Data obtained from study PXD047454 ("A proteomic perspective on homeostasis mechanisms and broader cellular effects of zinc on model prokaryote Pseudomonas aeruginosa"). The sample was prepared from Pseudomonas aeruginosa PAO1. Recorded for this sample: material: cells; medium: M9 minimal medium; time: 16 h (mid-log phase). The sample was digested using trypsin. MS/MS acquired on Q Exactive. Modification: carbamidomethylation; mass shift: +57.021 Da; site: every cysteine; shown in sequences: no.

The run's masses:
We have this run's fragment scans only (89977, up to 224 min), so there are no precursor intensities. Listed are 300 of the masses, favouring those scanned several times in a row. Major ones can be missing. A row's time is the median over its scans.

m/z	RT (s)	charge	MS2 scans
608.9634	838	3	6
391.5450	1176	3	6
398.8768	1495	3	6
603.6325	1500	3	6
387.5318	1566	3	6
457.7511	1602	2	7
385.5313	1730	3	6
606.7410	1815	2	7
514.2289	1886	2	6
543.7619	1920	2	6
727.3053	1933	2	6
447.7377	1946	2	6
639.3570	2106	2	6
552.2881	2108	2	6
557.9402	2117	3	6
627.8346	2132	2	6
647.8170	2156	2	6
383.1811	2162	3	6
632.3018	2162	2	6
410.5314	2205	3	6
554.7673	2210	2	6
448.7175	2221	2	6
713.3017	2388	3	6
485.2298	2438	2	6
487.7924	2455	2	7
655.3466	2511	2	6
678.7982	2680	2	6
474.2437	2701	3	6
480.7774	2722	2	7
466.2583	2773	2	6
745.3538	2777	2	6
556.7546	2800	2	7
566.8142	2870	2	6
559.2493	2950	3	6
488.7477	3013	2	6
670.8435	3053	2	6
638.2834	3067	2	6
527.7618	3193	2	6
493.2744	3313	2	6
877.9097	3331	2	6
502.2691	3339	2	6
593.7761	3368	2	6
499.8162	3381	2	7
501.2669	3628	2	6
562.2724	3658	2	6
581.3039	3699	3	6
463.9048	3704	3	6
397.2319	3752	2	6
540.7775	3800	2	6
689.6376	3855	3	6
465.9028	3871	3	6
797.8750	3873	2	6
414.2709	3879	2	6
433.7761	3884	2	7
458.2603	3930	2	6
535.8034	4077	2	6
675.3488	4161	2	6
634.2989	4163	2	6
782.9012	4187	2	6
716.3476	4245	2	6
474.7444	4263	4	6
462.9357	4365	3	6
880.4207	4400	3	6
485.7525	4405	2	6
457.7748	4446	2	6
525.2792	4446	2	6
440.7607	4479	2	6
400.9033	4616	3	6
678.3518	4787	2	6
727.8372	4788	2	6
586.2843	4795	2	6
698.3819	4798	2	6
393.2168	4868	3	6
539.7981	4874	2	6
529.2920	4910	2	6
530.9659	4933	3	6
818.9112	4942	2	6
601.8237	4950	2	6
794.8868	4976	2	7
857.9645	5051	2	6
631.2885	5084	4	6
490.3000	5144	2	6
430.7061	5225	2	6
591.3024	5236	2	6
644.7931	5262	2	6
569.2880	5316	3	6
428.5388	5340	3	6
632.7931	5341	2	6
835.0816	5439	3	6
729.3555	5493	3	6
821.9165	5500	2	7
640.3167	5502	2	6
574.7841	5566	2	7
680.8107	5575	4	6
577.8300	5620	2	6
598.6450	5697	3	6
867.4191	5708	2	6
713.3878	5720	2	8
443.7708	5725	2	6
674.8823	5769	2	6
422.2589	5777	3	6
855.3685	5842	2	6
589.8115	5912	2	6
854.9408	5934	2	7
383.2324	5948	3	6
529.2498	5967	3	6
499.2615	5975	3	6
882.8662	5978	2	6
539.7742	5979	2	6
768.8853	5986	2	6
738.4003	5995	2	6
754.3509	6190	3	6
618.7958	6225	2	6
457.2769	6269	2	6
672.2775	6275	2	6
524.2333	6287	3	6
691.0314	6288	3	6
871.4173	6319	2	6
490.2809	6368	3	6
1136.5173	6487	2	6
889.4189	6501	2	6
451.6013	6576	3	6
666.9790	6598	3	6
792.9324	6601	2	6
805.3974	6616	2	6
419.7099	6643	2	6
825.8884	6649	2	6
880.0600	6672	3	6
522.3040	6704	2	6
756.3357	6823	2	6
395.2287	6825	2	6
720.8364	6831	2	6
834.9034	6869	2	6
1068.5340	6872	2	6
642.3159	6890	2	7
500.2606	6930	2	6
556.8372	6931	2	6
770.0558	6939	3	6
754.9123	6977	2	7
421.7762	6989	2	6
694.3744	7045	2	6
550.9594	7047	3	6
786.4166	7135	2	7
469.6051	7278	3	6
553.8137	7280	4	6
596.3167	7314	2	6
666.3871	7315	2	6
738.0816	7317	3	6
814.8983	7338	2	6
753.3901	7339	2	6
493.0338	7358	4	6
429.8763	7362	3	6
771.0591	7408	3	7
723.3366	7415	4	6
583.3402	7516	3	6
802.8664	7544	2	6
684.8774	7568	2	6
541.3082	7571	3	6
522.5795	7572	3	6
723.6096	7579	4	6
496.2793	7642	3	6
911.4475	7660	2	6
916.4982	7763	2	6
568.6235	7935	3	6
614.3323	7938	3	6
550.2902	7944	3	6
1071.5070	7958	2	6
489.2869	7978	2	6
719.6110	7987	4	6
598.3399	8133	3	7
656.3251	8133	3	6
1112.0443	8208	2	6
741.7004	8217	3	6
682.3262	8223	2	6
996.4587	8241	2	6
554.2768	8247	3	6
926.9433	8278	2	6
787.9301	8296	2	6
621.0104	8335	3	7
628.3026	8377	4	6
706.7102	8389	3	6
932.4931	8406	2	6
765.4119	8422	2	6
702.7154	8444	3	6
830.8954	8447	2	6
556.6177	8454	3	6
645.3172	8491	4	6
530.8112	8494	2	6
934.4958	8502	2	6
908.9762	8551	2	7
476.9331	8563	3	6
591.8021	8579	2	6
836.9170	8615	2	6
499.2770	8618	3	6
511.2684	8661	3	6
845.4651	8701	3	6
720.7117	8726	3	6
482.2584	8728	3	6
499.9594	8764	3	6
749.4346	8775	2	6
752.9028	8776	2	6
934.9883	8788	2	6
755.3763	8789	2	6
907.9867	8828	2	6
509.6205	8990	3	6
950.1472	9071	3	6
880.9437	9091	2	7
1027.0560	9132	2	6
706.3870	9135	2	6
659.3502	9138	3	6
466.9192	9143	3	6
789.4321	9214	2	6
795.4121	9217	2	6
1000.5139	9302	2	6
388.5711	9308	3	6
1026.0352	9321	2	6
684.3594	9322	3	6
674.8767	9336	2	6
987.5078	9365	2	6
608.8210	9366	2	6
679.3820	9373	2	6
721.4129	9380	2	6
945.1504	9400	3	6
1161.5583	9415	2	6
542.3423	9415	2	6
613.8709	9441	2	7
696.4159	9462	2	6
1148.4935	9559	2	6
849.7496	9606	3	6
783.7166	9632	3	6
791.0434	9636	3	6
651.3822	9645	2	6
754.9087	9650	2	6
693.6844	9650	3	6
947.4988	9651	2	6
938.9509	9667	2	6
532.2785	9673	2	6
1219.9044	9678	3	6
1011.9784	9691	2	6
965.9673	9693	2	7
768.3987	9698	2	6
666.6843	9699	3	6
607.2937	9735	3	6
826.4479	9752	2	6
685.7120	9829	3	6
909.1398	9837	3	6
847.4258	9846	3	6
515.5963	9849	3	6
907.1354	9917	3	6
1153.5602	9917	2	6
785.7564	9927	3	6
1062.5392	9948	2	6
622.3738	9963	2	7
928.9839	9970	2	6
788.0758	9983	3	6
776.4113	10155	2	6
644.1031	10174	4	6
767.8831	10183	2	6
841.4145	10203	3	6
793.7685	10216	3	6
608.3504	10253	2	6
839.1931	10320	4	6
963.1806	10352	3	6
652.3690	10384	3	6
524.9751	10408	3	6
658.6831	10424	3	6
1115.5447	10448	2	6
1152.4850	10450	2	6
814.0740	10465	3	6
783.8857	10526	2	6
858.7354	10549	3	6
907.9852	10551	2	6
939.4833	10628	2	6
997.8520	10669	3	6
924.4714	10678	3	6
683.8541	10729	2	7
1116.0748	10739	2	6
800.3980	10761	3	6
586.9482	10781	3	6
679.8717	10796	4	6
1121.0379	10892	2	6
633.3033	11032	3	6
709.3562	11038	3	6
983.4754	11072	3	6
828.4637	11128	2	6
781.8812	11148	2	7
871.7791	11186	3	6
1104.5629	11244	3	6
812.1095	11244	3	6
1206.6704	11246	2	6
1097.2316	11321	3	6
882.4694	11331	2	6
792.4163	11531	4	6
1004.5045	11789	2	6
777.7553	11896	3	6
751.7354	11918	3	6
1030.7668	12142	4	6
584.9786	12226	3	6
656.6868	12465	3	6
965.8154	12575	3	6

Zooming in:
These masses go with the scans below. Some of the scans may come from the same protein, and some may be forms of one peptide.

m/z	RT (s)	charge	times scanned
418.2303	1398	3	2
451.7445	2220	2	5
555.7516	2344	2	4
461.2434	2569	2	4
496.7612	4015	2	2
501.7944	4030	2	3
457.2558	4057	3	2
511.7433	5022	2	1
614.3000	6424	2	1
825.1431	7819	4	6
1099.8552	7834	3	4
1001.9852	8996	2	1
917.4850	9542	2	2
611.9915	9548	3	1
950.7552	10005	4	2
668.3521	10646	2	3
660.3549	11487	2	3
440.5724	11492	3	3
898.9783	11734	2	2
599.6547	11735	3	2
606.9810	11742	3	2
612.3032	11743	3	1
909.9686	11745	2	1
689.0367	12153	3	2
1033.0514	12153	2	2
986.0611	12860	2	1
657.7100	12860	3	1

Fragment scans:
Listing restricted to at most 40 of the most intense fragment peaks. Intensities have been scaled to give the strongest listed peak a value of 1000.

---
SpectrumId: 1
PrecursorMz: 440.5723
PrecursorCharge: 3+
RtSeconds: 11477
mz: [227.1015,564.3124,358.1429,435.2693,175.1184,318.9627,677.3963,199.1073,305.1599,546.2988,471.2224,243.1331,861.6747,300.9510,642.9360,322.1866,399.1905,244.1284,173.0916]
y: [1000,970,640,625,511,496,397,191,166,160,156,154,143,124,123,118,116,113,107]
Ion assignments: 173.0916 -> b2 | 175.1184 -> y1 | 199.1073 -> PE-CO internal | 227.1015 -> PE internal | 243.1331 -> IE internal | 305.1599 -> y2-NH3 | 322.1866 -> y2 | 358.1429 -> PEM internal | 399.1905 -> b4 | 435.2693 -> y3 | 471.2224 -> PEML internal | 546.2988 -> y4-H2O | 564.3124 -> y4 | 677.3963 -> y5
Peptide: TAPEMLIELFR
ID confidence: 0.99
Source protein: Transcription termination/antitermination protein NusA (nusA, Q9HV54)

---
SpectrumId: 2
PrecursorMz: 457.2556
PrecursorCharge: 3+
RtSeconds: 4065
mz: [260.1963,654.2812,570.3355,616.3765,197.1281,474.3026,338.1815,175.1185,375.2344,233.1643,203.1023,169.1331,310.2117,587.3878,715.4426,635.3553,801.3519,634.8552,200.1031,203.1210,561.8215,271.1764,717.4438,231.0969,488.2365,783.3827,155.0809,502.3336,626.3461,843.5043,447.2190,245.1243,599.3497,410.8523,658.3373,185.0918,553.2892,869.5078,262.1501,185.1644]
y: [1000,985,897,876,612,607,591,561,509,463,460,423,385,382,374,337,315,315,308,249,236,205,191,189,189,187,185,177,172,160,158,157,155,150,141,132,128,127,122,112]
Ion assignments: 175.1185 -> y1 | 203.1023 -> a2 | 231.0969 -> b2 | 245.1243 -> y2-NH3 | 262.1501 -> y2 | 375.2344 -> y3 | 474.3026 -> y4 | 561.8215 -> y10-NH3(2+) | 570.3355 -> y10(2+) | 587.3878 -> y5 | 626.3461 -> y11-NH3(2+) | 634.8552 -> y11(2+) | 635.3553 -> y11(2+) iso1 | 715.4426 -> y6
Peptide: TENRGPQLVLSR
ID confidence: 0.99
Source protein: Transcription termination/antitermination protein NusA (nusA, Q9HV54)

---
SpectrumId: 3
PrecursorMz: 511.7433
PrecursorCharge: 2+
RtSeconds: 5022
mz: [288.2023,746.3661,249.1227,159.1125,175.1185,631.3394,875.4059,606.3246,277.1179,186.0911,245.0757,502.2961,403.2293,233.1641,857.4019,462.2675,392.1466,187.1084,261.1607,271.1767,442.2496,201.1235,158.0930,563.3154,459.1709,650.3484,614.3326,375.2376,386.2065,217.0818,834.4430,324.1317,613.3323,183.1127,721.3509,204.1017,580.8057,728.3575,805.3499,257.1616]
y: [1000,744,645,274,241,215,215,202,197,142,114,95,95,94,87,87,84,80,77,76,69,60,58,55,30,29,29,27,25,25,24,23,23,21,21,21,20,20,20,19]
Ion assignments: 158.0930 -> y1-NH3 | 175.1185 -> y1 | 217.0818 -> ED-CO internal | 245.0757 -> ED internal | 249.1227 -> a2 | 271.1767 -> y2-NH3 | 277.1179 -> b2 | 288.2023 -> y2 | 386.2065 -> y3-NH3 | 392.1466 -> b3 | 403.2293 -> y3 | 459.1709 -> DEVD internal | 502.2961 -> y4 | 613.3323 -> y5-H2O | 631.3394 -> y5 | 728.3575 -> y6-H2O | 746.3661 -> y6 | 857.4019 -> y7-H2O | 875.4059 -> y7
Peptide: FEDEVDLR
ID confidence: 0.99
Source protein: Transcription termination/antitermination protein NusA (nusA, Q9HV54)

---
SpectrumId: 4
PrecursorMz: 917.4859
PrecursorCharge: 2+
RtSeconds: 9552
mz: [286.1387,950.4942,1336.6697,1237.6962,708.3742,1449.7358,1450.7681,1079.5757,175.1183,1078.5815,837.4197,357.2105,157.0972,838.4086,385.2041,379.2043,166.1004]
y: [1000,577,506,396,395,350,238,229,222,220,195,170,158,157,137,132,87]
Ion assignments: 157.0972 -> b2 | 175.1183 -> y1 | 286.1387 -> b3 | 357.2105 -> a4 | 379.2043 -> y3 | 385.2041 -> b4 | 708.3742 -> y6 | 837.4197 -> y7 | 950.4942 -> y8 | 1078.5815 -> y9 | 1079.5757 -> y9 iso1 | 1336.6697 -> y11 | 1449.7358 -> y12
Peptide: VGEVIEEKIESIEFGR
ID confidence: 0.99
Source protein: Transcription termination/antitermination protein NusA (nusA, Q9HV54)

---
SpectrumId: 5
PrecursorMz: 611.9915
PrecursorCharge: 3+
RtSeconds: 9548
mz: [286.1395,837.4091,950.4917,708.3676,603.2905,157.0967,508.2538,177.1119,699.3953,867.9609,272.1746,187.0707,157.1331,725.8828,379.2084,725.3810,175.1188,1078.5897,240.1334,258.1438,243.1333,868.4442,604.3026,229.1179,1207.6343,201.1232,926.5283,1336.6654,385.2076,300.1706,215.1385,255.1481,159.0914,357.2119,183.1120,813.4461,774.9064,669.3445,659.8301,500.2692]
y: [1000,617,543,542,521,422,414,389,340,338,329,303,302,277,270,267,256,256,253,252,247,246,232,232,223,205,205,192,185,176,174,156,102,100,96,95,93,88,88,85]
The same neutral mass as scan 4, in a different charge state and at about the same time. The peaks in common include that scan's b4, y1, y3, y6, y7, y8, y9 and y11.
Ion assignments: 157.0967 -> b2 | 175.1188 -> y1 | 183.1120 -> SI-H2O internal | 187.0707 -> GE internal | 201.1232 -> SI internal | 215.1385 -> IE-CO internal | 229.1179 -> EV internal | 243.1333 -> IE internal | 258.1438 -> a3 | 286.1395 -> b3 | 357.2119 -> a4 | 379.2084 -> y3 | 385.2076 -> b4 | 500.2692 -> IEEK internal | 508.2538 -> y4 | 604.3026 -> y5-NH3 | 659.8301 -> y11-H2O(2+) | 708.3676 -> y6 | 725.3810 -> y12(2+) | 725.8828 -> y12(2+) iso1 | 837.4091 -> y7 | 950.4917 -> y8 | 1078.5897 -> y9 | 1207.6343 -> y10 | 1336.6654 -> y11
Peptide: VGEVIEEKIESIEFGR
ID confidence: 0.99
Source protein: Transcription termination/antitermination protein NusA (nusA, Q9HV54)

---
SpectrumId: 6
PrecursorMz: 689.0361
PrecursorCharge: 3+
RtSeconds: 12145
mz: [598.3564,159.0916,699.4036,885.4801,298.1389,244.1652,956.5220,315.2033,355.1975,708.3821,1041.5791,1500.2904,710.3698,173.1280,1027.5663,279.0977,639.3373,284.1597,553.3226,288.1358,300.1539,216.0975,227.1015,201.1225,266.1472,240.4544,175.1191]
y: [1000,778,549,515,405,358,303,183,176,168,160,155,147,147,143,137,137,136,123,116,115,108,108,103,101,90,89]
Ion assignments: 159.0916 -> Imm-W | 216.0975 -> b3 | 227.1015 -> PE internal | 244.1652 -> y2 | 284.1597 -> PSV internal | 288.1358 -> WT internal | 298.1389 -> PEA internal | 300.1539 -> LDA internal | 315.2033 -> y3 | 355.1975 -> PSVA internal | 598.3564 -> y6 | 639.3373 -> PEALLD internal | 699.4036 -> y7 | 885.4801 -> y8 | 956.5220 -> y9 | 1027.5663 -> y10
Peptide: GASPEALLDALAAWTPSVAPK
ID confidence: 0.90
Source protein: Cytokinin riboside 5'-monophosphate phosphoribohydrolase (PA4923, P48636)

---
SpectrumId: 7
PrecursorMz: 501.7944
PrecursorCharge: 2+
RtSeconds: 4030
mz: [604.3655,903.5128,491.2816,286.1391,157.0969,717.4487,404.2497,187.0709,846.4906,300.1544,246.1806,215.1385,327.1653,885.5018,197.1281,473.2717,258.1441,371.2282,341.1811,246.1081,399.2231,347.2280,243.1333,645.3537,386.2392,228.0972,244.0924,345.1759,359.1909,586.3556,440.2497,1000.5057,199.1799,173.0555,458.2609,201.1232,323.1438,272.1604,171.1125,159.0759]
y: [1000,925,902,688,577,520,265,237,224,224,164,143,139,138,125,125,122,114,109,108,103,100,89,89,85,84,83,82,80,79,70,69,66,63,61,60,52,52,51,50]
Ion assignments: 157.0969 -> b2 | 159.0759 -> GT internal | 187.0709 -> GE internal | 201.1232 -> IS internal | 215.1385 -> EI-CO internal | 228.0972 -> SGT-H2O internal | 243.1333 -> EI internal | 246.1081 -> SGT internal | 246.1806 -> y2 | 258.1441 -> a3 | 286.1391 -> b3 | 300.1544 -> GEI internal | 345.1759 -> SGTV internal | 347.2280 -> y3 | 359.1909 -> ISGT internal | 371.2282 -> a4 | 386.2392 -> y4-H2O | 399.2231 -> b4 | 404.2497 -> y4 | 473.2717 -> y5-H2O | 491.2816 -> y5 | 586.3556 -> y6-H2O | 604.3655 -> y6 | 717.4487 -> y7 | 846.4906 -> y8 | 885.5018 -> y9-H2O | 903.5128 -> y9
Peptide: VGEIISGTVK
ID confidence: 0.99
Source protein: Transcription termination/antitermination protein NusA (nusA, Q9HV54)

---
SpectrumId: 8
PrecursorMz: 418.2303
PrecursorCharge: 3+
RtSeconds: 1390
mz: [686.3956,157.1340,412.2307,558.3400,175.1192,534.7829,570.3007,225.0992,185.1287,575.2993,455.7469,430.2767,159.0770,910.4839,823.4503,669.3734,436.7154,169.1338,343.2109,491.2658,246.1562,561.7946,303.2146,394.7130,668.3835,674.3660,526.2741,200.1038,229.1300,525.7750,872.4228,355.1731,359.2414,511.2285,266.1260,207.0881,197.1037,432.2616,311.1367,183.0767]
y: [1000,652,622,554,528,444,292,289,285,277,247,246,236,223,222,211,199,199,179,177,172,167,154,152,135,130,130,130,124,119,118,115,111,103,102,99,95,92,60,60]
Ion assignments: 157.1340 -> a2 | 159.0770 -> AS internal | 175.1192 -> y1 | 185.1287 -> b2 | 197.1037 -> SH-CO internal | 200.1038 -> QA internal | 207.0881 -> SH-H2O internal | 225.0992 -> SH internal | 229.1300 -> y2-NH3 | 246.1562 -> y2 | 266.1260 -> HQ internal | 359.2414 -> y3 | 412.2307 -> y7(2+) | 430.2767 -> y4 | 455.7469 -> y8(2+) | 491.2658 -> y9(2+) | 525.7750 -> y10-H2O(2+) | 526.2741 -> y10-NH3(2+) | 534.7829 -> y10(2+) | 558.3400 -> y5 | 570.3007 -> y11(2+) | 669.3734 -> y6-NH3 | 686.3956 -> y6 | 823.4503 -> y7 | 910.4839 -> y8
Peptide: LASASHQQALAR
ID confidence: 0.99
Source protein: N-acetylmuramoyl-L-alanine amidase AmiC (amiC_4, A0A9Q2Y704)

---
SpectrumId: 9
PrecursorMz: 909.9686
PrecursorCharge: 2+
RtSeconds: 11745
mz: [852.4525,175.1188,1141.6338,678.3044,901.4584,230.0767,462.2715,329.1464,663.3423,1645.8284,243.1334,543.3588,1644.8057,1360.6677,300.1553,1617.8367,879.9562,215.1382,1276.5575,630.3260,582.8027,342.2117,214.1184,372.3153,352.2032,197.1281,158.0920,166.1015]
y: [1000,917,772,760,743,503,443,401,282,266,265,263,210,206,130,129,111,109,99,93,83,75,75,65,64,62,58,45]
Ion assignments: 158.0920 -> y1-NH3 | 175.1188 -> y1 | 214.1184 -> NV internal | 230.0767 -> b2 | 329.1464 -> b3 | 342.2117 -> y3-NH3 | 543.3588 -> y5 | 678.3044 -> b6 | 852.4525 -> y16(2+) | 901.4584 -> precursor-NH3(2+) | 1141.6338 -> y11 | 1276.5575 -> b12 | 1360.6677 -> y13-NH3 | 1644.8057 -> b16
Peptide: DNVIVDLGNNAEALLAR and a sodium ion in place of a proton (+21.982 Da), position not fixed by the fragments
ID confidence: 0.40
Source protein: Transcription termination/antitermination protein NusA (nusA, Q9HV54), if the peptide is right

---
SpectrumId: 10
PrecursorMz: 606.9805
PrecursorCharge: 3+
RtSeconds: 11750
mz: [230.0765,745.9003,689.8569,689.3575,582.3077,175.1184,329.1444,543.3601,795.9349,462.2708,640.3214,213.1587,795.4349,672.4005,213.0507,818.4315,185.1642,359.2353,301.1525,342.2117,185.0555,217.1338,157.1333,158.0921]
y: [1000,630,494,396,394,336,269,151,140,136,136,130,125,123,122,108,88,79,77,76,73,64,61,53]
Ion assignments: 158.0921 -> y1-NH3 | 175.1184 -> y1 | 185.1642 -> VI-CO internal | 213.0507 -> b2-NH3 | 213.1587 -> VI internal | 230.0765 -> b2 | 301.1525 -> a3 | 329.1444 -> b3 | 342.2117 -> y3-NH3 | 359.2353 -> y3 | 543.3601 -> y5 | 582.3077 -> y11(2+) | 689.3575 -> y13(2+) | 689.8569 -> y13(2+) iso1 | 745.9003 -> y14(2+) | 795.4349 -> y15(2+) | 795.9349 -> y15(2+) iso1
Peptide: DNVIVDLGNNAEALLAR, carrying a sodium ion in place of a proton (+21.982 Da) at an undetermined site
ID confidence: 0.40
Source protein: Transcription termination/antitermination protein NusA (nusA, Q9HV54), if the peptide is right

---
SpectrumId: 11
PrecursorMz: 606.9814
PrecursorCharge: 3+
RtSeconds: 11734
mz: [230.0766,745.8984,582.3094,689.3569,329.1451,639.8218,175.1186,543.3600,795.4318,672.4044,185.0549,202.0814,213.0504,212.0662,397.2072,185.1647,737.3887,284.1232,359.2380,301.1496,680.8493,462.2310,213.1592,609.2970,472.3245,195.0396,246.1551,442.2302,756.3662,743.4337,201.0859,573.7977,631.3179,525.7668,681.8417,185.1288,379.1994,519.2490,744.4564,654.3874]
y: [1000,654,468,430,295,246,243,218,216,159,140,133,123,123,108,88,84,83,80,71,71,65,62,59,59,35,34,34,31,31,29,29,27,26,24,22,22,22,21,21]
Ion assignments: none
Peptide: no reliable match

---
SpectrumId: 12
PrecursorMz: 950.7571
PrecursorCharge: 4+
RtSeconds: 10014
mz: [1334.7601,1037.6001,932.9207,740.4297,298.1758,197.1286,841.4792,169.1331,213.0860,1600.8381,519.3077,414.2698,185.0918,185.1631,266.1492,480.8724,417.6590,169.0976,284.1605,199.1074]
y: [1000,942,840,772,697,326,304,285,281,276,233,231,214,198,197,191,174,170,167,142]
Ion assignments: 169.0976 -> PA internal | 169.1331 -> VP-CO internal | 185.0918 -> PS internal | 185.1631 -> a2 | 197.1286 -> VP internal | 199.1074 -> TP internal | 213.0860 -> PD internal | 266.1492 -> PSV-H2O internal | 284.1605 -> PSV internal | 298.1758 -> PVT internal | 414.2698 -> y4 | 519.3077 -> y10(2+) | 740.4297 -> y7 | 841.4792 -> y8 | 1037.6001 -> y10 | 1334.7601 -> y13
Peptide: LVVDLYDQGADLTPDVPATPTPSVPVTPVTPTQPVAK selected as M+1
ID confidence: 0.60
Source protein: N-acetylmuramoyl-L-alanine amidase AmiC (amiC_4, A0A9Q2Y704), if the peptide is right

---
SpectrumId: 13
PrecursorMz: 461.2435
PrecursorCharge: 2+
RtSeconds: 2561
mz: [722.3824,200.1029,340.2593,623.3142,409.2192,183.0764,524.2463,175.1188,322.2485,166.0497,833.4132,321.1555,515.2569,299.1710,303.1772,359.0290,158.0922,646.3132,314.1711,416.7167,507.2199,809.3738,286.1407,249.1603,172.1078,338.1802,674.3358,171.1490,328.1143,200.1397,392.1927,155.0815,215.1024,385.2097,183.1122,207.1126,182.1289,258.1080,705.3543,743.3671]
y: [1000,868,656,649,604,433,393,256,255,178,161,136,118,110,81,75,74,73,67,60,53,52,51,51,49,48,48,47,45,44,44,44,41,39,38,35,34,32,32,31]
Ion assignments: 158.0922 -> y1-NH3 | 172.1078 -> a2 | 175.1188 -> y1 | 183.0764 -> b2-NH3 | 200.1029 -> b2 | 215.1024 -> VD internal | 286.1407 -> VDA internal | 299.1710 -> b3 | 314.1711 -> VVD internal | 321.1555 -> y2-NH3 | 338.1802 -> y2 | 385.2097 -> VVDA internal | 392.1927 -> y3-NH3 | 409.2192 -> y3 | 416.7167 -> y7-H2O(2+) | 507.2199 -> y4-NH3 | 524.2463 -> y4 | 623.3142 -> y5 | 705.3543 -> y6-NH3 | 722.3824 -> y6 | 833.4132 -> y7-NH3
Peptide: AQVVDAYR
ID confidence: 0.99
Source protein: Transcription termination/antitermination protein NusA (nusA, Q9HV54)

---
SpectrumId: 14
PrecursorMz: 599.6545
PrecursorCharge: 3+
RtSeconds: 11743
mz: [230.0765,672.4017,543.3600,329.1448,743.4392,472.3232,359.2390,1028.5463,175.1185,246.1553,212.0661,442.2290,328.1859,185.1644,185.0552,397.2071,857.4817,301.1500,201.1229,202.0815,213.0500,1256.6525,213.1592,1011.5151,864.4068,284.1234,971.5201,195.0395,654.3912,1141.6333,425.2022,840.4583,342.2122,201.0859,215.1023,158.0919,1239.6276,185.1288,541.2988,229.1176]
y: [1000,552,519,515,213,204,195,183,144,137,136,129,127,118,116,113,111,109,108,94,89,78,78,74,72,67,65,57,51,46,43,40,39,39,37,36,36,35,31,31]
Ion assignments: 158.0919 -> y1-NH3 | 175.1185 -> y1 | 185.1288 -> AL internal | 185.1644 -> VI-CO internal | 201.0859 -> AE internal | 201.1229 -> DL-CO internal | 202.0815 -> a2 | 212.0661 -> b2-H2O | 213.0500 -> b2-NH3 | 213.1592 -> VI internal | 215.1023 -> VD internal | 229.1176 -> DL internal | 230.0765 -> b2 | 246.1553 -> y2 | 301.1500 -> a3 | 328.1859 -> IVD internal | 329.1448 -> b3 | 342.2122 -> y3-NH3 | 359.2390 -> y3 | 425.2022 -> b4-NH3 | 442.2290 -> b4 | 472.3232 -> y4 | 541.2988 -> b5 | 543.3600 -> y5 | 654.3912 -> y6-H2O | 672.4017 -> y6 | 743.4392 -> y7 | 840.4583 -> y8-NH3 | 857.4817 -> y8 | 971.5201 -> y9 | 1011.5151 -> y10-NH3 | 1028.5463 -> y10 | 1141.6333 -> y11 | 1239.6276 -> y12-NH3 | 1256.6525 -> y12
Peptide: DNVIVDLGNNAEALLAR
ID confidence: 0.99
Source protein: Transcription termination/antitermination protein NusA (nusA, Q9HV54)

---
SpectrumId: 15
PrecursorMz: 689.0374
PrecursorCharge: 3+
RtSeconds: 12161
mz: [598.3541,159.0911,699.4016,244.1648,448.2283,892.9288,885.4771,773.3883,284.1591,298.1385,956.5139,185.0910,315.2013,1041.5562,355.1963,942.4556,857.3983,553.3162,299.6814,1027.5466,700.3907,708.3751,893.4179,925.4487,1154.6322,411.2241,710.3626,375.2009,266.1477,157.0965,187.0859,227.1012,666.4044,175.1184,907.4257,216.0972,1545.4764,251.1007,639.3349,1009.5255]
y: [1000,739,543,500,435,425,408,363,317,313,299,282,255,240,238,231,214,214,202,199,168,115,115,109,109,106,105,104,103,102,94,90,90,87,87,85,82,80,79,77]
Same precursor as scan 6 and at about the same time. The peaks in common include scan 6's b3, y2, y3, y6, y7, y8, y9 and y10.
Ion assignments: 157.0965 -> SP-CO internal | 159.0911 -> Imm-W | 185.0910 -> SP internal | 216.0972 -> b3 | 227.1012 -> PE internal | 244.1648 -> y2 | 266.1477 -> PSV-H2O internal | 284.1591 -> PSV internal | 298.1385 -> PEA internal | 299.6814 -> y6(2+) | 315.2013 -> y3 | 355.1963 -> PSVA internal | 411.2241 -> PEAL internal | 598.3541 -> y6 | 639.3349 -> PEALLD internal | 699.4016 -> y7 | 885.4771 -> y8 | 925.4487 -> b10 | 956.5139 -> y9 | 1027.5466 -> y10
Peptide: GASPEALLDALAAWTPSVAPK
ID confidence: 0.90
Source protein: Cytokinin riboside 5'-monophosphate phosphoribohydrolase (PA4923, P48636)

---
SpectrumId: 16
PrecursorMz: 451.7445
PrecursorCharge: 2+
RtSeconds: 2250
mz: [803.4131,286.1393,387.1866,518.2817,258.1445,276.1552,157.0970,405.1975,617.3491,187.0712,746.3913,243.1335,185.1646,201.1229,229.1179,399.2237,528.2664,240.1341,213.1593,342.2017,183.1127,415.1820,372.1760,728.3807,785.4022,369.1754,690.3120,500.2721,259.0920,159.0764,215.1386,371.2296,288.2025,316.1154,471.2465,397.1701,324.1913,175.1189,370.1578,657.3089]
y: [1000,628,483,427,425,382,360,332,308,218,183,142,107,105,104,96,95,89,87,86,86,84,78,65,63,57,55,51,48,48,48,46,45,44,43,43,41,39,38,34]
Relative to scan 5, the neutral mass is about 931.48 Da lighter. The peaks in common include scan 5's b2 and b3. Shifted by that mass: that scan's y10 to 276.1552 (y2 here), y11 to 405.1975 (y3 here).
Ion assignments: 157.0970 -> b2 | 159.0764 -> GE-CO internal | 185.1646 -> VI-CO internal | 187.0712 -> GE internal | 201.1229 -> EV-CO internal | 213.1593 -> VI internal | 215.1386 -> IE-CO internal | 229.1179 -> EV internal | 243.1335 -> IE internal | 258.1445 -> a3 | 259.0920 -> EE internal | 276.1552 -> y2 | 286.1393 -> b3 | 324.1913 -> EVI-H2O internal | 342.2017 -> EVI internal | 372.1760 -> IEE internal | 387.1866 -> y3-H2O | 399.2237 -> GEVI internal | 405.1975 -> y3 | 471.2465 -> EVIE internal | 500.2721 -> y4-H2O | 518.2817 -> y4 | 617.3491 -> y5 | 728.3807 -> y6-H2O | 746.3913 -> y6 | 785.4022 -> y7-H2O | 803.4131 -> y7
Peptide: VGEVIEEK
ID confidence: 0.99
Source protein: Transcription termination/antitermination protein NusA (nusA, Q9HV54)

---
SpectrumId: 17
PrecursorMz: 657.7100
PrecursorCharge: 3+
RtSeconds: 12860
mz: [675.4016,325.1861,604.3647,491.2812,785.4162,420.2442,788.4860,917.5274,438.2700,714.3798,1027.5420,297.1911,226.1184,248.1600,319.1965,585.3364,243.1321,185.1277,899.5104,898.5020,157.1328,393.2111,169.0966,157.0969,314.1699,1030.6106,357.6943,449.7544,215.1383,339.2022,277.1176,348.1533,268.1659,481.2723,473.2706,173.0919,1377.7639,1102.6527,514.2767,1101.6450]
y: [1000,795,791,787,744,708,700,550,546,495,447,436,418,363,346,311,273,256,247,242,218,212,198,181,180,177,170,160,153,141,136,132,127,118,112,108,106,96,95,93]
Ion assignments: 157.0969 -> b2 | 157.1328 -> AL-CO internal | 169.0966 -> PA internal | 173.0919 -> AT internal | 185.1277 -> AL internal | 215.1383 -> LE-CO internal | 226.1184 -> PAG internal | 243.1321 -> LE internal | 248.1600 -> y2 | 268.1659 -> VPA internal | 277.1176 -> FE internal | 297.1911 -> a4 | 314.1699 -> EAL internal | 319.1965 -> y3 | 325.1861 -> b4 | 348.1533 -> FEA internal | 420.2442 -> y4 | 438.2700 -> PAGVI internal | 473.2706 -> y5-H2O | 481.2723 -> b6 | 491.2812 -> y5 | 585.3364 -> PAGVIF internal | 604.3647 -> y6 | 675.4016 -> y7 | 788.4860 -> y8 | 899.5104 -> y9-H2O | 917.5274 -> y9 | 1030.6106 -> y10 | 1101.6450 -> y11 | 1102.6527 -> y11 iso1 | 1377.7639 -> y13
Peptide: GVPAGVIFEALELALATATK
ID confidence: 0.99
Source protein: Transcription termination/antitermination protein NusA (nusA, Q9HV54)

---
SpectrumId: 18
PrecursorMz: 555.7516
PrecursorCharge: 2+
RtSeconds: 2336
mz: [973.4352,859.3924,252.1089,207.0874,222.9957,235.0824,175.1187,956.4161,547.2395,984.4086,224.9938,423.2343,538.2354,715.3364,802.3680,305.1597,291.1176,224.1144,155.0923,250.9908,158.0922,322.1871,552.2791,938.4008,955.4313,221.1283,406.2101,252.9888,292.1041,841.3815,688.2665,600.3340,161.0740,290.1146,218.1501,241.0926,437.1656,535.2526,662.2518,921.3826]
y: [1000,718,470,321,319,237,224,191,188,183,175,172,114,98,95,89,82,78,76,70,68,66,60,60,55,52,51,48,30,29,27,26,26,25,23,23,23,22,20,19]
Ion assignments: 158.0922 -> y1-NH3 | 175.1187 -> y1 | 224.1144 -> a2 | 235.0824 -> b2-NH3 | 252.1089 -> b2 | 291.1176 -> b3-H2O | 292.1041 -> b3-NH3 | 305.1597 -> y2-NH3 | 322.1871 -> y2 | 406.2101 -> y3-NH3 | 423.2343 -> y3 | 437.1656 -> GSYE internal | 535.2526 -> y4-NH3 | 547.2395 -> precursor-NH3(2+) | 552.2791 -> y4 | 688.2665 -> b6 | 715.3364 -> y5 | 802.3680 -> y6 | 841.3815 -> y7-H2O | 859.3924 -> y7 | 955.4313 -> y8-H2O | 956.4161 -> y8-NH3 | 973.4352 -> y8
Peptide: HNGSYETFR
ID confidence: 0.99
Source protein: Transcription termination/antitermination protein NusA (nusA, Q9HV54)

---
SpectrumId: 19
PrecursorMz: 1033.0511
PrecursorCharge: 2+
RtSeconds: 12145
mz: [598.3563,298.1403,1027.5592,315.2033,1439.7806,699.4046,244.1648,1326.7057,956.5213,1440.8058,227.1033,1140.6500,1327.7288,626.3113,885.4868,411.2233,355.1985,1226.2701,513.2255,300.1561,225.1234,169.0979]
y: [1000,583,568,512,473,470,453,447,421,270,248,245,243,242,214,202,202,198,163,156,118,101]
Same neutral mass as scan 6, at another charge and at about the same time. Recurring here: scan 6's y2, y3, y6, y7, y8, y9 and y10.
Ion assignments: 169.0979 -> AP internal | 227.1033 -> PE internal | 244.1648 -> y2 | 298.1403 -> PEA internal | 300.1561 -> LDA internal | 315.2033 -> y3 | 355.1985 -> PSVA internal | 411.2233 -> PEAL internal | 513.2255 -> b6 | 598.3563 -> y6 | 626.3113 -> b7 | 699.4046 -> y7 | 885.4868 -> y8 | 956.5213 -> y9 | 1027.5592 -> y10 | 1140.6500 -> y11 | 1326.7057 -> y13 | 1439.7806 -> y14
Peptide: GASPEALLDALAAWTPSVAPK
ID confidence: 0.99
Source protein: Cytokinin riboside 5'-monophosphate phosphoribohydrolase (PA4923, P48636)

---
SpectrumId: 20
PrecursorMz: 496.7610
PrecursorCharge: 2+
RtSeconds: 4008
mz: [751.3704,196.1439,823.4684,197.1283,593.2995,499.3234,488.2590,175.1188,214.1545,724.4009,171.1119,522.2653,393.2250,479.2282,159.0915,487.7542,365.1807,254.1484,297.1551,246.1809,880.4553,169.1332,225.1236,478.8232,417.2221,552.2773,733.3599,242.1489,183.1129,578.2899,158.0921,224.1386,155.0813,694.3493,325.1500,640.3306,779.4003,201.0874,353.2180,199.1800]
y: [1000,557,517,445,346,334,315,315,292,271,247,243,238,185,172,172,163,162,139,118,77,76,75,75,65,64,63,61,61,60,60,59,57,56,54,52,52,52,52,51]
Ion assignments: 158.0921 -> y1-NH3 | 171.1119 -> IG internal | 175.1188 -> y1 | 201.0874 -> AE internal | 214.1545 -> a2 | 224.1386 -> b2-H2O | 225.1236 -> b2-NH3 | 242.1489 -> b2 | 297.1551 -> y5(2+) | 393.2250 -> y3 | 487.7542 -> precursor-H2O(2+) | 522.2653 -> y4 | 593.2995 -> y5 | 694.3493 -> y6 | 733.3599 -> y7-H2O | 751.3704 -> y7
Peptide: QIGTAEFAR
ID confidence: 0.99
Source protein: tRNA sulfurtransferase (thiI, Q9HU66)

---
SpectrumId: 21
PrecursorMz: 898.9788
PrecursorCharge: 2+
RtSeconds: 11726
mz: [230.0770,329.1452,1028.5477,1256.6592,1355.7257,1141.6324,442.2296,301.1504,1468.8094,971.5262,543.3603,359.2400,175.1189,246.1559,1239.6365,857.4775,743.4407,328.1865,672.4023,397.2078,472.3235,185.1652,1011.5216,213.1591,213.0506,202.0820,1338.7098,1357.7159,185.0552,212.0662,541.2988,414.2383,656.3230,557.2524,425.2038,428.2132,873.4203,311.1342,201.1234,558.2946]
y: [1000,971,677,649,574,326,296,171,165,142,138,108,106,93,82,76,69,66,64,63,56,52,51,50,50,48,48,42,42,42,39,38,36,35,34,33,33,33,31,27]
Same neutral mass as scan 14, at another charge and at about the same time. Shared peaks include scan 14's y5, y6, y7, y8, y9, y10, y11 and y12.
Ion assignments: 175.1189 -> y1 | 185.1652 -> VI-CO internal | 202.0820 -> a2 | 212.0662 -> b2-H2O | 213.0506 -> b2-NH3 | 213.1591 -> VI internal | 230.0770 -> b2 | 246.1559 -> y2 | 301.1504 -> a3 | 311.1342 -> b3-H2O | 328.1865 -> IVD internal | 329.1452 -> b3 | 359.2400 -> y3 | 425.2038 -> b4-NH3 | 442.2296 -> b4 | 472.3235 -> y4 | 541.2988 -> b5 | 543.3603 -> y5 | 656.3230 -> b6 | 672.4023 -> y6 | 743.4407 -> y7 | 857.4775 -> y8 | 971.5262 -> y9 | 1011.5216 -> y10-NH3 | 1028.5477 -> y10 | 1141.6324 -> y11 | 1239.6365 -> y12-NH3 | 1256.6592 -> y12 | 1338.7098 -> y13-NH3 | 1355.7257 -> y13 | 1468.8094 -> y14
Peptide: DNVIVDLGNNAEALLAR
ID confidence: 0.99
Source protein: Transcription termination/antitermination protein NusA (nusA, Q9HV54)

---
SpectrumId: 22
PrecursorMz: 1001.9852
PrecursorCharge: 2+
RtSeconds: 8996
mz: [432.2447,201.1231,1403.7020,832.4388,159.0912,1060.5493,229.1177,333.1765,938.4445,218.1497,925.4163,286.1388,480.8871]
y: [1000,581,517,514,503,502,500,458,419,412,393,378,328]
Ion assignments: 159.0912 -> Imm-W | 201.1231 -> a2 | 218.1497 -> y2 | 229.1177 -> b2 | 286.1388 -> b3 | 333.1765 -> y3 | 432.2447 -> y4 | 832.4388 -> y8 | 1060.5493 -> y10
Peptide: VEGEWDNLEVETAVVDAK
ID confidence: 0.90
Source protein: tRNA sulfurtransferase (thiI, Q9HU66)

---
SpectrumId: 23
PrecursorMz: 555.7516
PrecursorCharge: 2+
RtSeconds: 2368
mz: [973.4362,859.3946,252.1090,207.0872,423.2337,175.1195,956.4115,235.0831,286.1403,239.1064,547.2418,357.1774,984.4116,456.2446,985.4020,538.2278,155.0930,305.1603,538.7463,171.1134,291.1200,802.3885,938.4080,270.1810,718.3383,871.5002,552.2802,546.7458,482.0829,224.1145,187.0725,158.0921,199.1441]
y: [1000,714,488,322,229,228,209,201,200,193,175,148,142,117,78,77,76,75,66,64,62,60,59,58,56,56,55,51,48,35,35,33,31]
The same precursor as scan 18. Recurring here: scan 18's b2, y1, y3, y4, y7 and y8.
Ion assignments: 158.0921 -> y1-NH3 | 175.1195 -> y1 | 224.1145 -> a2 | 235.0831 -> b2-NH3 | 252.1090 -> b2 | 291.1200 -> b3-H2O | 305.1603 -> y2-NH3 | 423.2337 -> y3 | 546.7458 -> precursor-H2O(2+) | 547.2418 -> precursor-NH3(2+) | 552.2802 -> y4 | 802.3885 -> y6 | 859.3946 -> y7 | 956.4115 -> y8-NH3 | 973.4362 -> y8
Peptide: HNGSYETFR
ID confidence: 0.99
Source protein: Transcription termination/antitermination protein NusA (nusA, Q9HV54)

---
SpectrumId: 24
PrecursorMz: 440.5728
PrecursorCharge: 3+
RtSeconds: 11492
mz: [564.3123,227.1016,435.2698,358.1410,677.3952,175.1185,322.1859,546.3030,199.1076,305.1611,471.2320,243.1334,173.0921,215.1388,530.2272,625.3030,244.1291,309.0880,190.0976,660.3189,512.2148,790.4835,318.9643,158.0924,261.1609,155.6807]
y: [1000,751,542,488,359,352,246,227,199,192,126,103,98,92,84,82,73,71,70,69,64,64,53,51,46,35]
The same precursor as scan 1 and at about the same time. The peaks in common include that scan's b2, y1, y2, y3, y4 and y5.
Ion assignments: 158.0924 -> y1-NH3 | 173.0921 -> b2 | 175.1185 -> y1 | 199.1076 -> PE-CO internal | 215.1388 -> IE-CO internal | 227.1016 -> PE internal | 243.1334 -> IE internal | 261.1609 -> LF internal | 305.1611 -> y2-NH3 | 322.1859 -> y2 | 358.1410 -> PEM internal | 435.2698 -> y3 | 512.2148 -> b5-H2O | 530.2272 -> b5 | 546.3030 -> y4-H2O | 564.3123 -> y4 | 625.3030 -> b6-H2O | 677.3952 -> y5 | 790.4835 -> y6
Peptide: TAPEMLIELFR
ID confidence: 0.99
Source protein: Transcription termination/antitermination protein NusA (nusA, Q9HV54)

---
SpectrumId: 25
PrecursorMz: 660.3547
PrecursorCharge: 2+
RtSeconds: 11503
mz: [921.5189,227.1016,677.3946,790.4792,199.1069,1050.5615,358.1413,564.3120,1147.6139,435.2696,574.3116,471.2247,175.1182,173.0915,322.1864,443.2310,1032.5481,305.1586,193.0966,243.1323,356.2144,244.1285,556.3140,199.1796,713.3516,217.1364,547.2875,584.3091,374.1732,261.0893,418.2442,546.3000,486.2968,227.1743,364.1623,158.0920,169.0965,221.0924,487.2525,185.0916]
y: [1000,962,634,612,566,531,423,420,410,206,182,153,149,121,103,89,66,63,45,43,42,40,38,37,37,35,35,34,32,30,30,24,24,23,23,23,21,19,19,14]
Same neutral mass as scan 1, in a different charge state and at about the same time. Recurring here: scan 1's b2, y1, y2, y3, y4 and y5.
Ion assignments: 158.0920 -> y1-NH3 | 169.0965 -> AP internal | 173.0915 -> b2 | 175.1182 -> y1 | 199.1069 -> PE-CO internal | 199.1796 -> LI-CO internal | 227.1016 -> PE internal | 227.1743 -> LI internal | 243.1323 -> IE internal | 261.0893 -> EM internal | 305.1586 -> y2-NH3 | 322.1864 -> y2 | 356.2144 -> LIE internal | 358.1413 -> PEM internal | 374.1732 -> EML internal | 418.2442 -> y3-NH3 | 435.2696 -> y3 | 471.2247 -> PEML internal | 546.3000 -> y4-H2O | 547.2875 -> y4-NH3 | 564.3120 -> y4 | 574.3116 -> y9(2+) | 584.3091 -> PEMLI internal | 677.3946 -> y5 | 713.3516 -> PEMLIE internal | 790.4792 -> y6 | 921.5189 -> y7 | 1032.5481 -> y8-H2O | 1050.5615 -> y8 | 1147.6139 -> y9
Peptide: TAPEMLIELFR
ID confidence: 0.99
Source protein: Transcription termination/antitermination protein NusA (nusA, Q9HV54)

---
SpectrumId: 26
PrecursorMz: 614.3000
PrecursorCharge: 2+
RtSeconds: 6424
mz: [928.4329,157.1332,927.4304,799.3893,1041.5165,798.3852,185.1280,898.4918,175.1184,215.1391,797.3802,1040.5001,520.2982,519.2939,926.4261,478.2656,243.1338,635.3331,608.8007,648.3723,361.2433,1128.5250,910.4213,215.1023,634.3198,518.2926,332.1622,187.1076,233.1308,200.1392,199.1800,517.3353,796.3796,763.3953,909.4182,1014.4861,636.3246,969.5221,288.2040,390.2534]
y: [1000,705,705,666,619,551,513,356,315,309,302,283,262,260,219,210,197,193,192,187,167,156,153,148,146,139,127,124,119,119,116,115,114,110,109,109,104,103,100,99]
Ion assignments: 187.1076 -> a2 | 215.1023 -> b2 | 361.2433 -> y3 | 517.3353 -> y5 | 648.3723 -> y6 | 1128.5250 -> y10
Peptide: VDDSYMGVTLK
ID confidence: 0.90
Source protein: tRNA sulfurtransferase (thiI, Q9HU66)

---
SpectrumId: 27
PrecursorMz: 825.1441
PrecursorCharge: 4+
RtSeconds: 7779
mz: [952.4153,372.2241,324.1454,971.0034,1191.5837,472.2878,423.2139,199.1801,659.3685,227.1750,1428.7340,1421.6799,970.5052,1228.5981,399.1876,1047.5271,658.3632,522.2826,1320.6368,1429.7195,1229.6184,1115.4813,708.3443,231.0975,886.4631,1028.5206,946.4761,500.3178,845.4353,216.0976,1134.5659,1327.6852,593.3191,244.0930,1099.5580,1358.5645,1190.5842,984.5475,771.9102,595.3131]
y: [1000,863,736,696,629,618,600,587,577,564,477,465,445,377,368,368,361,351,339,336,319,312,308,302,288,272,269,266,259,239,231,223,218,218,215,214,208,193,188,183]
Ion assignments: 216.0976 -> QD-CO internal | 231.0975 -> TE internal | 244.0930 -> QD internal | 324.1454 -> b2 | 372.2241 -> y4 | 399.1876 -> PATE internal | 423.2139 -> b3 | 500.3178 -> y5 | 522.2826 -> b4 | 593.3191 -> b5 | 708.3443 -> b6 | 886.4631 -> y16(2+) | 952.4153 -> b8 | 970.5052 -> y18(2+) | 971.0034 -> y18(2+) iso1 | 984.5475 -> y9 | 1115.4813 -> b9 | 1327.6852 -> y12 | 1358.5645 -> b11 | 1428.7340 -> y13
Peptide: WHVVADEDYQDPATEITVEDVQEQKPGAK
ID confidence: 0.99
Source protein: Transcription termination/antitermination protein NusA (nusA, Q9HV54)

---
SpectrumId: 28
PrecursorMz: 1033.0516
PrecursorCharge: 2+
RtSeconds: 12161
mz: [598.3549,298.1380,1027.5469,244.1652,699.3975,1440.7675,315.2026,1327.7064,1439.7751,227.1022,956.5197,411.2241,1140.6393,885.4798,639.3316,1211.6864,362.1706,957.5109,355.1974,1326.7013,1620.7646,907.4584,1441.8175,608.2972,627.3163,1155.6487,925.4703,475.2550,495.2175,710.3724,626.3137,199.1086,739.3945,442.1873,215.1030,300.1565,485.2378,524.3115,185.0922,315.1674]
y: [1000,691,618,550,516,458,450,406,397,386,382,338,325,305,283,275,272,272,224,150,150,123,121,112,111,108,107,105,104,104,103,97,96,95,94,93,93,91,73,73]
The same precursor as scan 19 and at about the same time. Shared peaks include scan 19's y6, y7, y8, y9, y10, y11, y13 and y14.
Ion assignments: 185.0922 -> SP internal | 199.1086 -> TP internal | 227.1022 -> PE internal | 244.1652 -> y2 | 298.1380 -> PEA internal | 300.1565 -> LDA internal | 315.2026 -> y3 | 355.1974 -> PSVA internal | 411.2241 -> PEAL internal | 442.1873 -> b5 | 495.2175 -> b6-H2O | 598.3549 -> y6 | 608.2972 -> b7-H2O | 626.3137 -> b7 | 639.3316 -> PEALLD internal | 699.3975 -> y7 | 739.3945 -> b8 | 885.4798 -> y8 | 907.4584 -> b10-H2O | 925.4703 -> b10 | 956.5197 -> y9 | 1027.5469 -> y10 | 1140.6393 -> y11 | 1211.6864 -> y12 | 1326.7013 -> y13 | 1439.7751 -> y14 | 1440.7675 -> y14 iso1
Peptide: GASPEALLDALAAWTPSVAPK
ID confidence: 0.99
Source protein: Cytokinin riboside 5'-monophosphate phosphoribohydrolase (PA4923, P48636)

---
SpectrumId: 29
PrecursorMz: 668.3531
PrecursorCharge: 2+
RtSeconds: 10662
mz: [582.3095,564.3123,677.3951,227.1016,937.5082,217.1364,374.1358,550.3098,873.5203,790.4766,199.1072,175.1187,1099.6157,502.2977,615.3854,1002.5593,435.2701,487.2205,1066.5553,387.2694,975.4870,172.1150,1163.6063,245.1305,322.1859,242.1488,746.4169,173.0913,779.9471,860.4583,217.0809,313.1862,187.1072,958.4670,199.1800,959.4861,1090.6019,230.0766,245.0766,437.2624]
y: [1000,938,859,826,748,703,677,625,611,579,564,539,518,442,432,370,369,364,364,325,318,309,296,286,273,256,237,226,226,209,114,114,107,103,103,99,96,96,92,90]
Against scan 24, the neutral mass is about 16.00 Da heavier. Recurring here: that scan's b2, y1, y2, y3, y4, y5 and y6.
Ion assignments: 173.0913 -> b2 | 175.1187 -> y1 | 199.1072 -> PE-CO internal | 227.1016 -> PE internal | 242.1488 -> a3 | 322.1859 -> y2 | 374.1358 -> PEM[+15.9949] internal | 435.2701 -> y3 | 487.2205 -> PEM[+15.9949]L internal | 550.3098 -> y9-CH4SO(2+) | 564.3123 -> y4 | 582.3095 -> y9(2+) | 677.3951 -> y5 | 790.4766 -> y6 | 873.5203 -> y7-CH4SO | 937.5082 -> y7 | 1002.5593 -> y8-CH4SO | 1066.5553 -> y8 | 1099.6157 -> y9-CH4SO | 1163.6063 -> y9
Peptide: TAPEM[+15.9949]LIELFR
ID confidence: 0.99
Source protein: Transcription termination/antitermination protein NusA (nusA, Q9HV54)
Further peaks fit a co-eluting peptide: LQAEVSDADVDNMLDVLR, charge 3, m/z 668.33; its peaks: 313.1862 -> b3 | 387.2694 -> y3 | 502.2977 -> y4 | 746.4169 -> y6 | 860.4583 -> y7 | 975.4870 -> y8

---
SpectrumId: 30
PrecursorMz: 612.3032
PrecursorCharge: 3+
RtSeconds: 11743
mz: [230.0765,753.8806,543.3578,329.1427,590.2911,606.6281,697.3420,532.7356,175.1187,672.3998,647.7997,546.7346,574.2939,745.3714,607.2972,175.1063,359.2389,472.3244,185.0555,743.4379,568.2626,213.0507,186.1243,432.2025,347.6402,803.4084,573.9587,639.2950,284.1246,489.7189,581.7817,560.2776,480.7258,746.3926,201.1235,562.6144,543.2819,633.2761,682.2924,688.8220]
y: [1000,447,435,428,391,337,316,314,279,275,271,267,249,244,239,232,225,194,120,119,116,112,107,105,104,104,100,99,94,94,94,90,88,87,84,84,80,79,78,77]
Relative to scan 21, this peptide measures about 37.94 Da heavier. Shared peaks include that scan's b2, b3, y1, y3, y4, y5, y6 and y7.
Ion assignments: 175.1187 -> y1 | 213.0507 -> b2-NH3 | 230.0765 -> b2 | 329.1427 -> b3 | 359.2389 -> y3 | 472.3244 -> y4 | 543.3578 -> y5 | 573.9587 -> y16(3+) | 606.6281 -> precursor-NH3(3+) | 639.2950 -> y12-NH3(2+) | 647.7997 -> y12(2+) | 672.3998 -> y6 | 688.8220 -> y13-NH3(2+) | 697.3420 -> y13(2+) | 743.4379 -> y7 | 745.3714 -> y14-NH3(2+) | 753.8806 -> y14(2+) | 803.4084 -> y15(2+)
Peptide: DNVIVDLGNNAEALLAR and a calcium ion in place of two protons (+37.947 Da), position not fixed by the fragments
ID confidence: 0.90
Source protein: Transcription termination/antitermination protein NusA (nusA, Q9HV54)

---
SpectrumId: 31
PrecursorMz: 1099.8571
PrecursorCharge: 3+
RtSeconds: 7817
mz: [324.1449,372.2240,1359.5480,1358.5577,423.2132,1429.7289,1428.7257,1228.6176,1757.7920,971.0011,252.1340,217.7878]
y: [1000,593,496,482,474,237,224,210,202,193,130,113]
Same neutral mass as scan 27, in a different charge state. The peaks in common include scan 27's b2, b3, b11, y4 and y13.
Ion assignments: 324.1449 -> b2 | 372.2240 -> y4 | 423.2132 -> b3 | 1228.6176 -> y11 | 1358.5577 -> b11 | 1428.7257 -> y13 | 1429.7289 -> y13 iso1
Peptide: WHVVADEDYQDPATEITVEDVQEQKPGAK
ID confidence: 0.60
Source protein: Transcription termination/antitermination protein NusA (nusA, Q9HV54), if the peptide is right

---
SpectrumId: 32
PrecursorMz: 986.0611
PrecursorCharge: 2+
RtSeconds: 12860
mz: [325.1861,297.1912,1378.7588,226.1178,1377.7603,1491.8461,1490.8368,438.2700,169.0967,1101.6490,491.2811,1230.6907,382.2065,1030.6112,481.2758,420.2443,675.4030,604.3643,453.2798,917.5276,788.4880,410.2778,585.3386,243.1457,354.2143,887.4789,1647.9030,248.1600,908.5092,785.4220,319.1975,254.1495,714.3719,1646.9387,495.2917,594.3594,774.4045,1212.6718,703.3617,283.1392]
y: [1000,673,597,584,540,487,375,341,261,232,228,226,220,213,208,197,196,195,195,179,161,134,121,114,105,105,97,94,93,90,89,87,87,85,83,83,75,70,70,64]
Same neutral mass as scan 17, at another charge and at about the same time. Recurring here: that scan's y5, y6, y7, y8, y9, y10, y11 and y13.
Ion assignments: 169.0967 -> PA internal | 226.1178 -> PAG internal | 248.1600 -> y2 | 254.1495 -> b3 | 297.1912 -> a4 | 319.1975 -> y3 | 325.1861 -> b4 | 354.2143 -> a5 | 382.2065 -> b5 | 420.2443 -> y4 | 438.2700 -> PAGVI internal | 453.2798 -> a6 | 481.2758 -> b6 | 491.2811 -> y5 | 585.3386 -> PAGVIF internal | 594.3594 -> b7 | 604.3643 -> y6 | 675.4030 -> y7 | 788.4880 -> y8 | 917.5276 -> y9 | 1030.6112 -> y10 | 1101.6490 -> y11 | 1212.6718 -> y12-H2O | 1230.6907 -> y12 | 1377.7603 -> y13 | 1378.7588 -> y13 iso1 | 1490.8368 -> y14 | 1491.8461 -> y14 iso1 | 1646.9387 -> y16
Peptide: GVPAGVIFEALELALATATK
ID confidence: 0.99
Source protein: Transcription termination/antitermination protein NusA (nusA, Q9HV54)

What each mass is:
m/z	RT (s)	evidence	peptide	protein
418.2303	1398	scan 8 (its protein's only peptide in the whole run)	LASASHQQALAR	N-acetylmuramoyl-L-alanine amidase AmiC (A0A9Q2Y704) (rests on one peptide)
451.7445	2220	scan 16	VGEVIEEK	nusA
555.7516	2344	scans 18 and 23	HNGSYETFR	nusA
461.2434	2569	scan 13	AQVVDAYR	nusA
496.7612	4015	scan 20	QIGTAEFAR	thiI
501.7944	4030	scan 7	VGEIISGTVK	nusA
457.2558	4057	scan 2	TENRGPQLVLSR	nusA
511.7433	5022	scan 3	FEDEVDLR	nusA
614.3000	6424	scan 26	VDDSYMGVTLK	thiI
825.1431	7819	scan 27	WHVVADEDYQDPATEITVEDVQEQKPGAK	nusA
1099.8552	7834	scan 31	WHVVADEDYQDPATEITVEDVQEQKPGAK (uncertain)	nusA, if the peptide is right
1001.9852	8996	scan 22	VEGEWDNLEVETAVVDAK	thiI
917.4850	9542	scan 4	VGEVIEEKIESIEFGR	nusA
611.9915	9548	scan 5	VGEVIEEKIESIEFGR	nusA
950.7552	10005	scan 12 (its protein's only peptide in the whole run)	LVVDLYDQGADLTPDVPATPTPSVPVTPVTPTQPVAK selected as M+1 (uncertain)	N-acetylmuramoyl-L-alanine amidase AmiC (A0A9Q2Y704), if the peptide is right (rests on one peptide)
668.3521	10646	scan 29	TAPEM[+15.9949]LIELFR	nusA
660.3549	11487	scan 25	TAPEMLIELFR	nusA
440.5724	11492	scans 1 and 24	TAPEMLIELFR	nusA
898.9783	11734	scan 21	DNVIVDLGNNAEALLAR	nusA
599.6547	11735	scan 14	DNVIVDLGNNAEALLAR	nusA
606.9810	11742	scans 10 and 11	DNVIVDLGNNAEALLAR, carrying a sodium ion in place of a proton (+21.982 Da) at an undetermined site (only a guess)	nusA, if the peptide is right
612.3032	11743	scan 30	DNVIVDLGNNAEALLAR + a calcium ion in place of two protons (+37.947 Da) (site open)	nusA
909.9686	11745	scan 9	DNVIVDLGNNAEALLAR and a sodium ion in place of a proton (+21.982 Da), position not fixed by the fragments (only a guess)	nusA, if the peptide is right
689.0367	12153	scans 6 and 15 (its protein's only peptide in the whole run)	GASPEALLDALAAWTPSVAPK	PA4923 (rests on one peptide)
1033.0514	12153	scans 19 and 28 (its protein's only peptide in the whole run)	GASPEALLDALAAWTPSVAPK	PA4923 (rests on one peptide)
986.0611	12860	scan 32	GVPAGVIFEALELALATATK	nusA
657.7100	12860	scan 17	GVPAGVIFEALELALATATK	nusA

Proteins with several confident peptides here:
- Scans 1, 2, 3, 4, 5, 7, 13, 14, 16, 17, 18, 21, 23, 24, 25, 27, 29, 30 and 32: 11 peptides of Transcription termination/antitermination protein NusA (nusA, Q9HV54). These scans cover residues 17-36, 39-46, 52-60, 62-106, 126-133, 136-145, 150-166 and 190-212 of its 493 residues. Scans 9, 10 and 31 may belong here too.
- Scans 20, 22 and 26: 3 peptides of tRNA sulfurtransferase (thiI, Q9HU66). These scans cover residues 43-60, 257-267 and 332-340 of its 484 residues.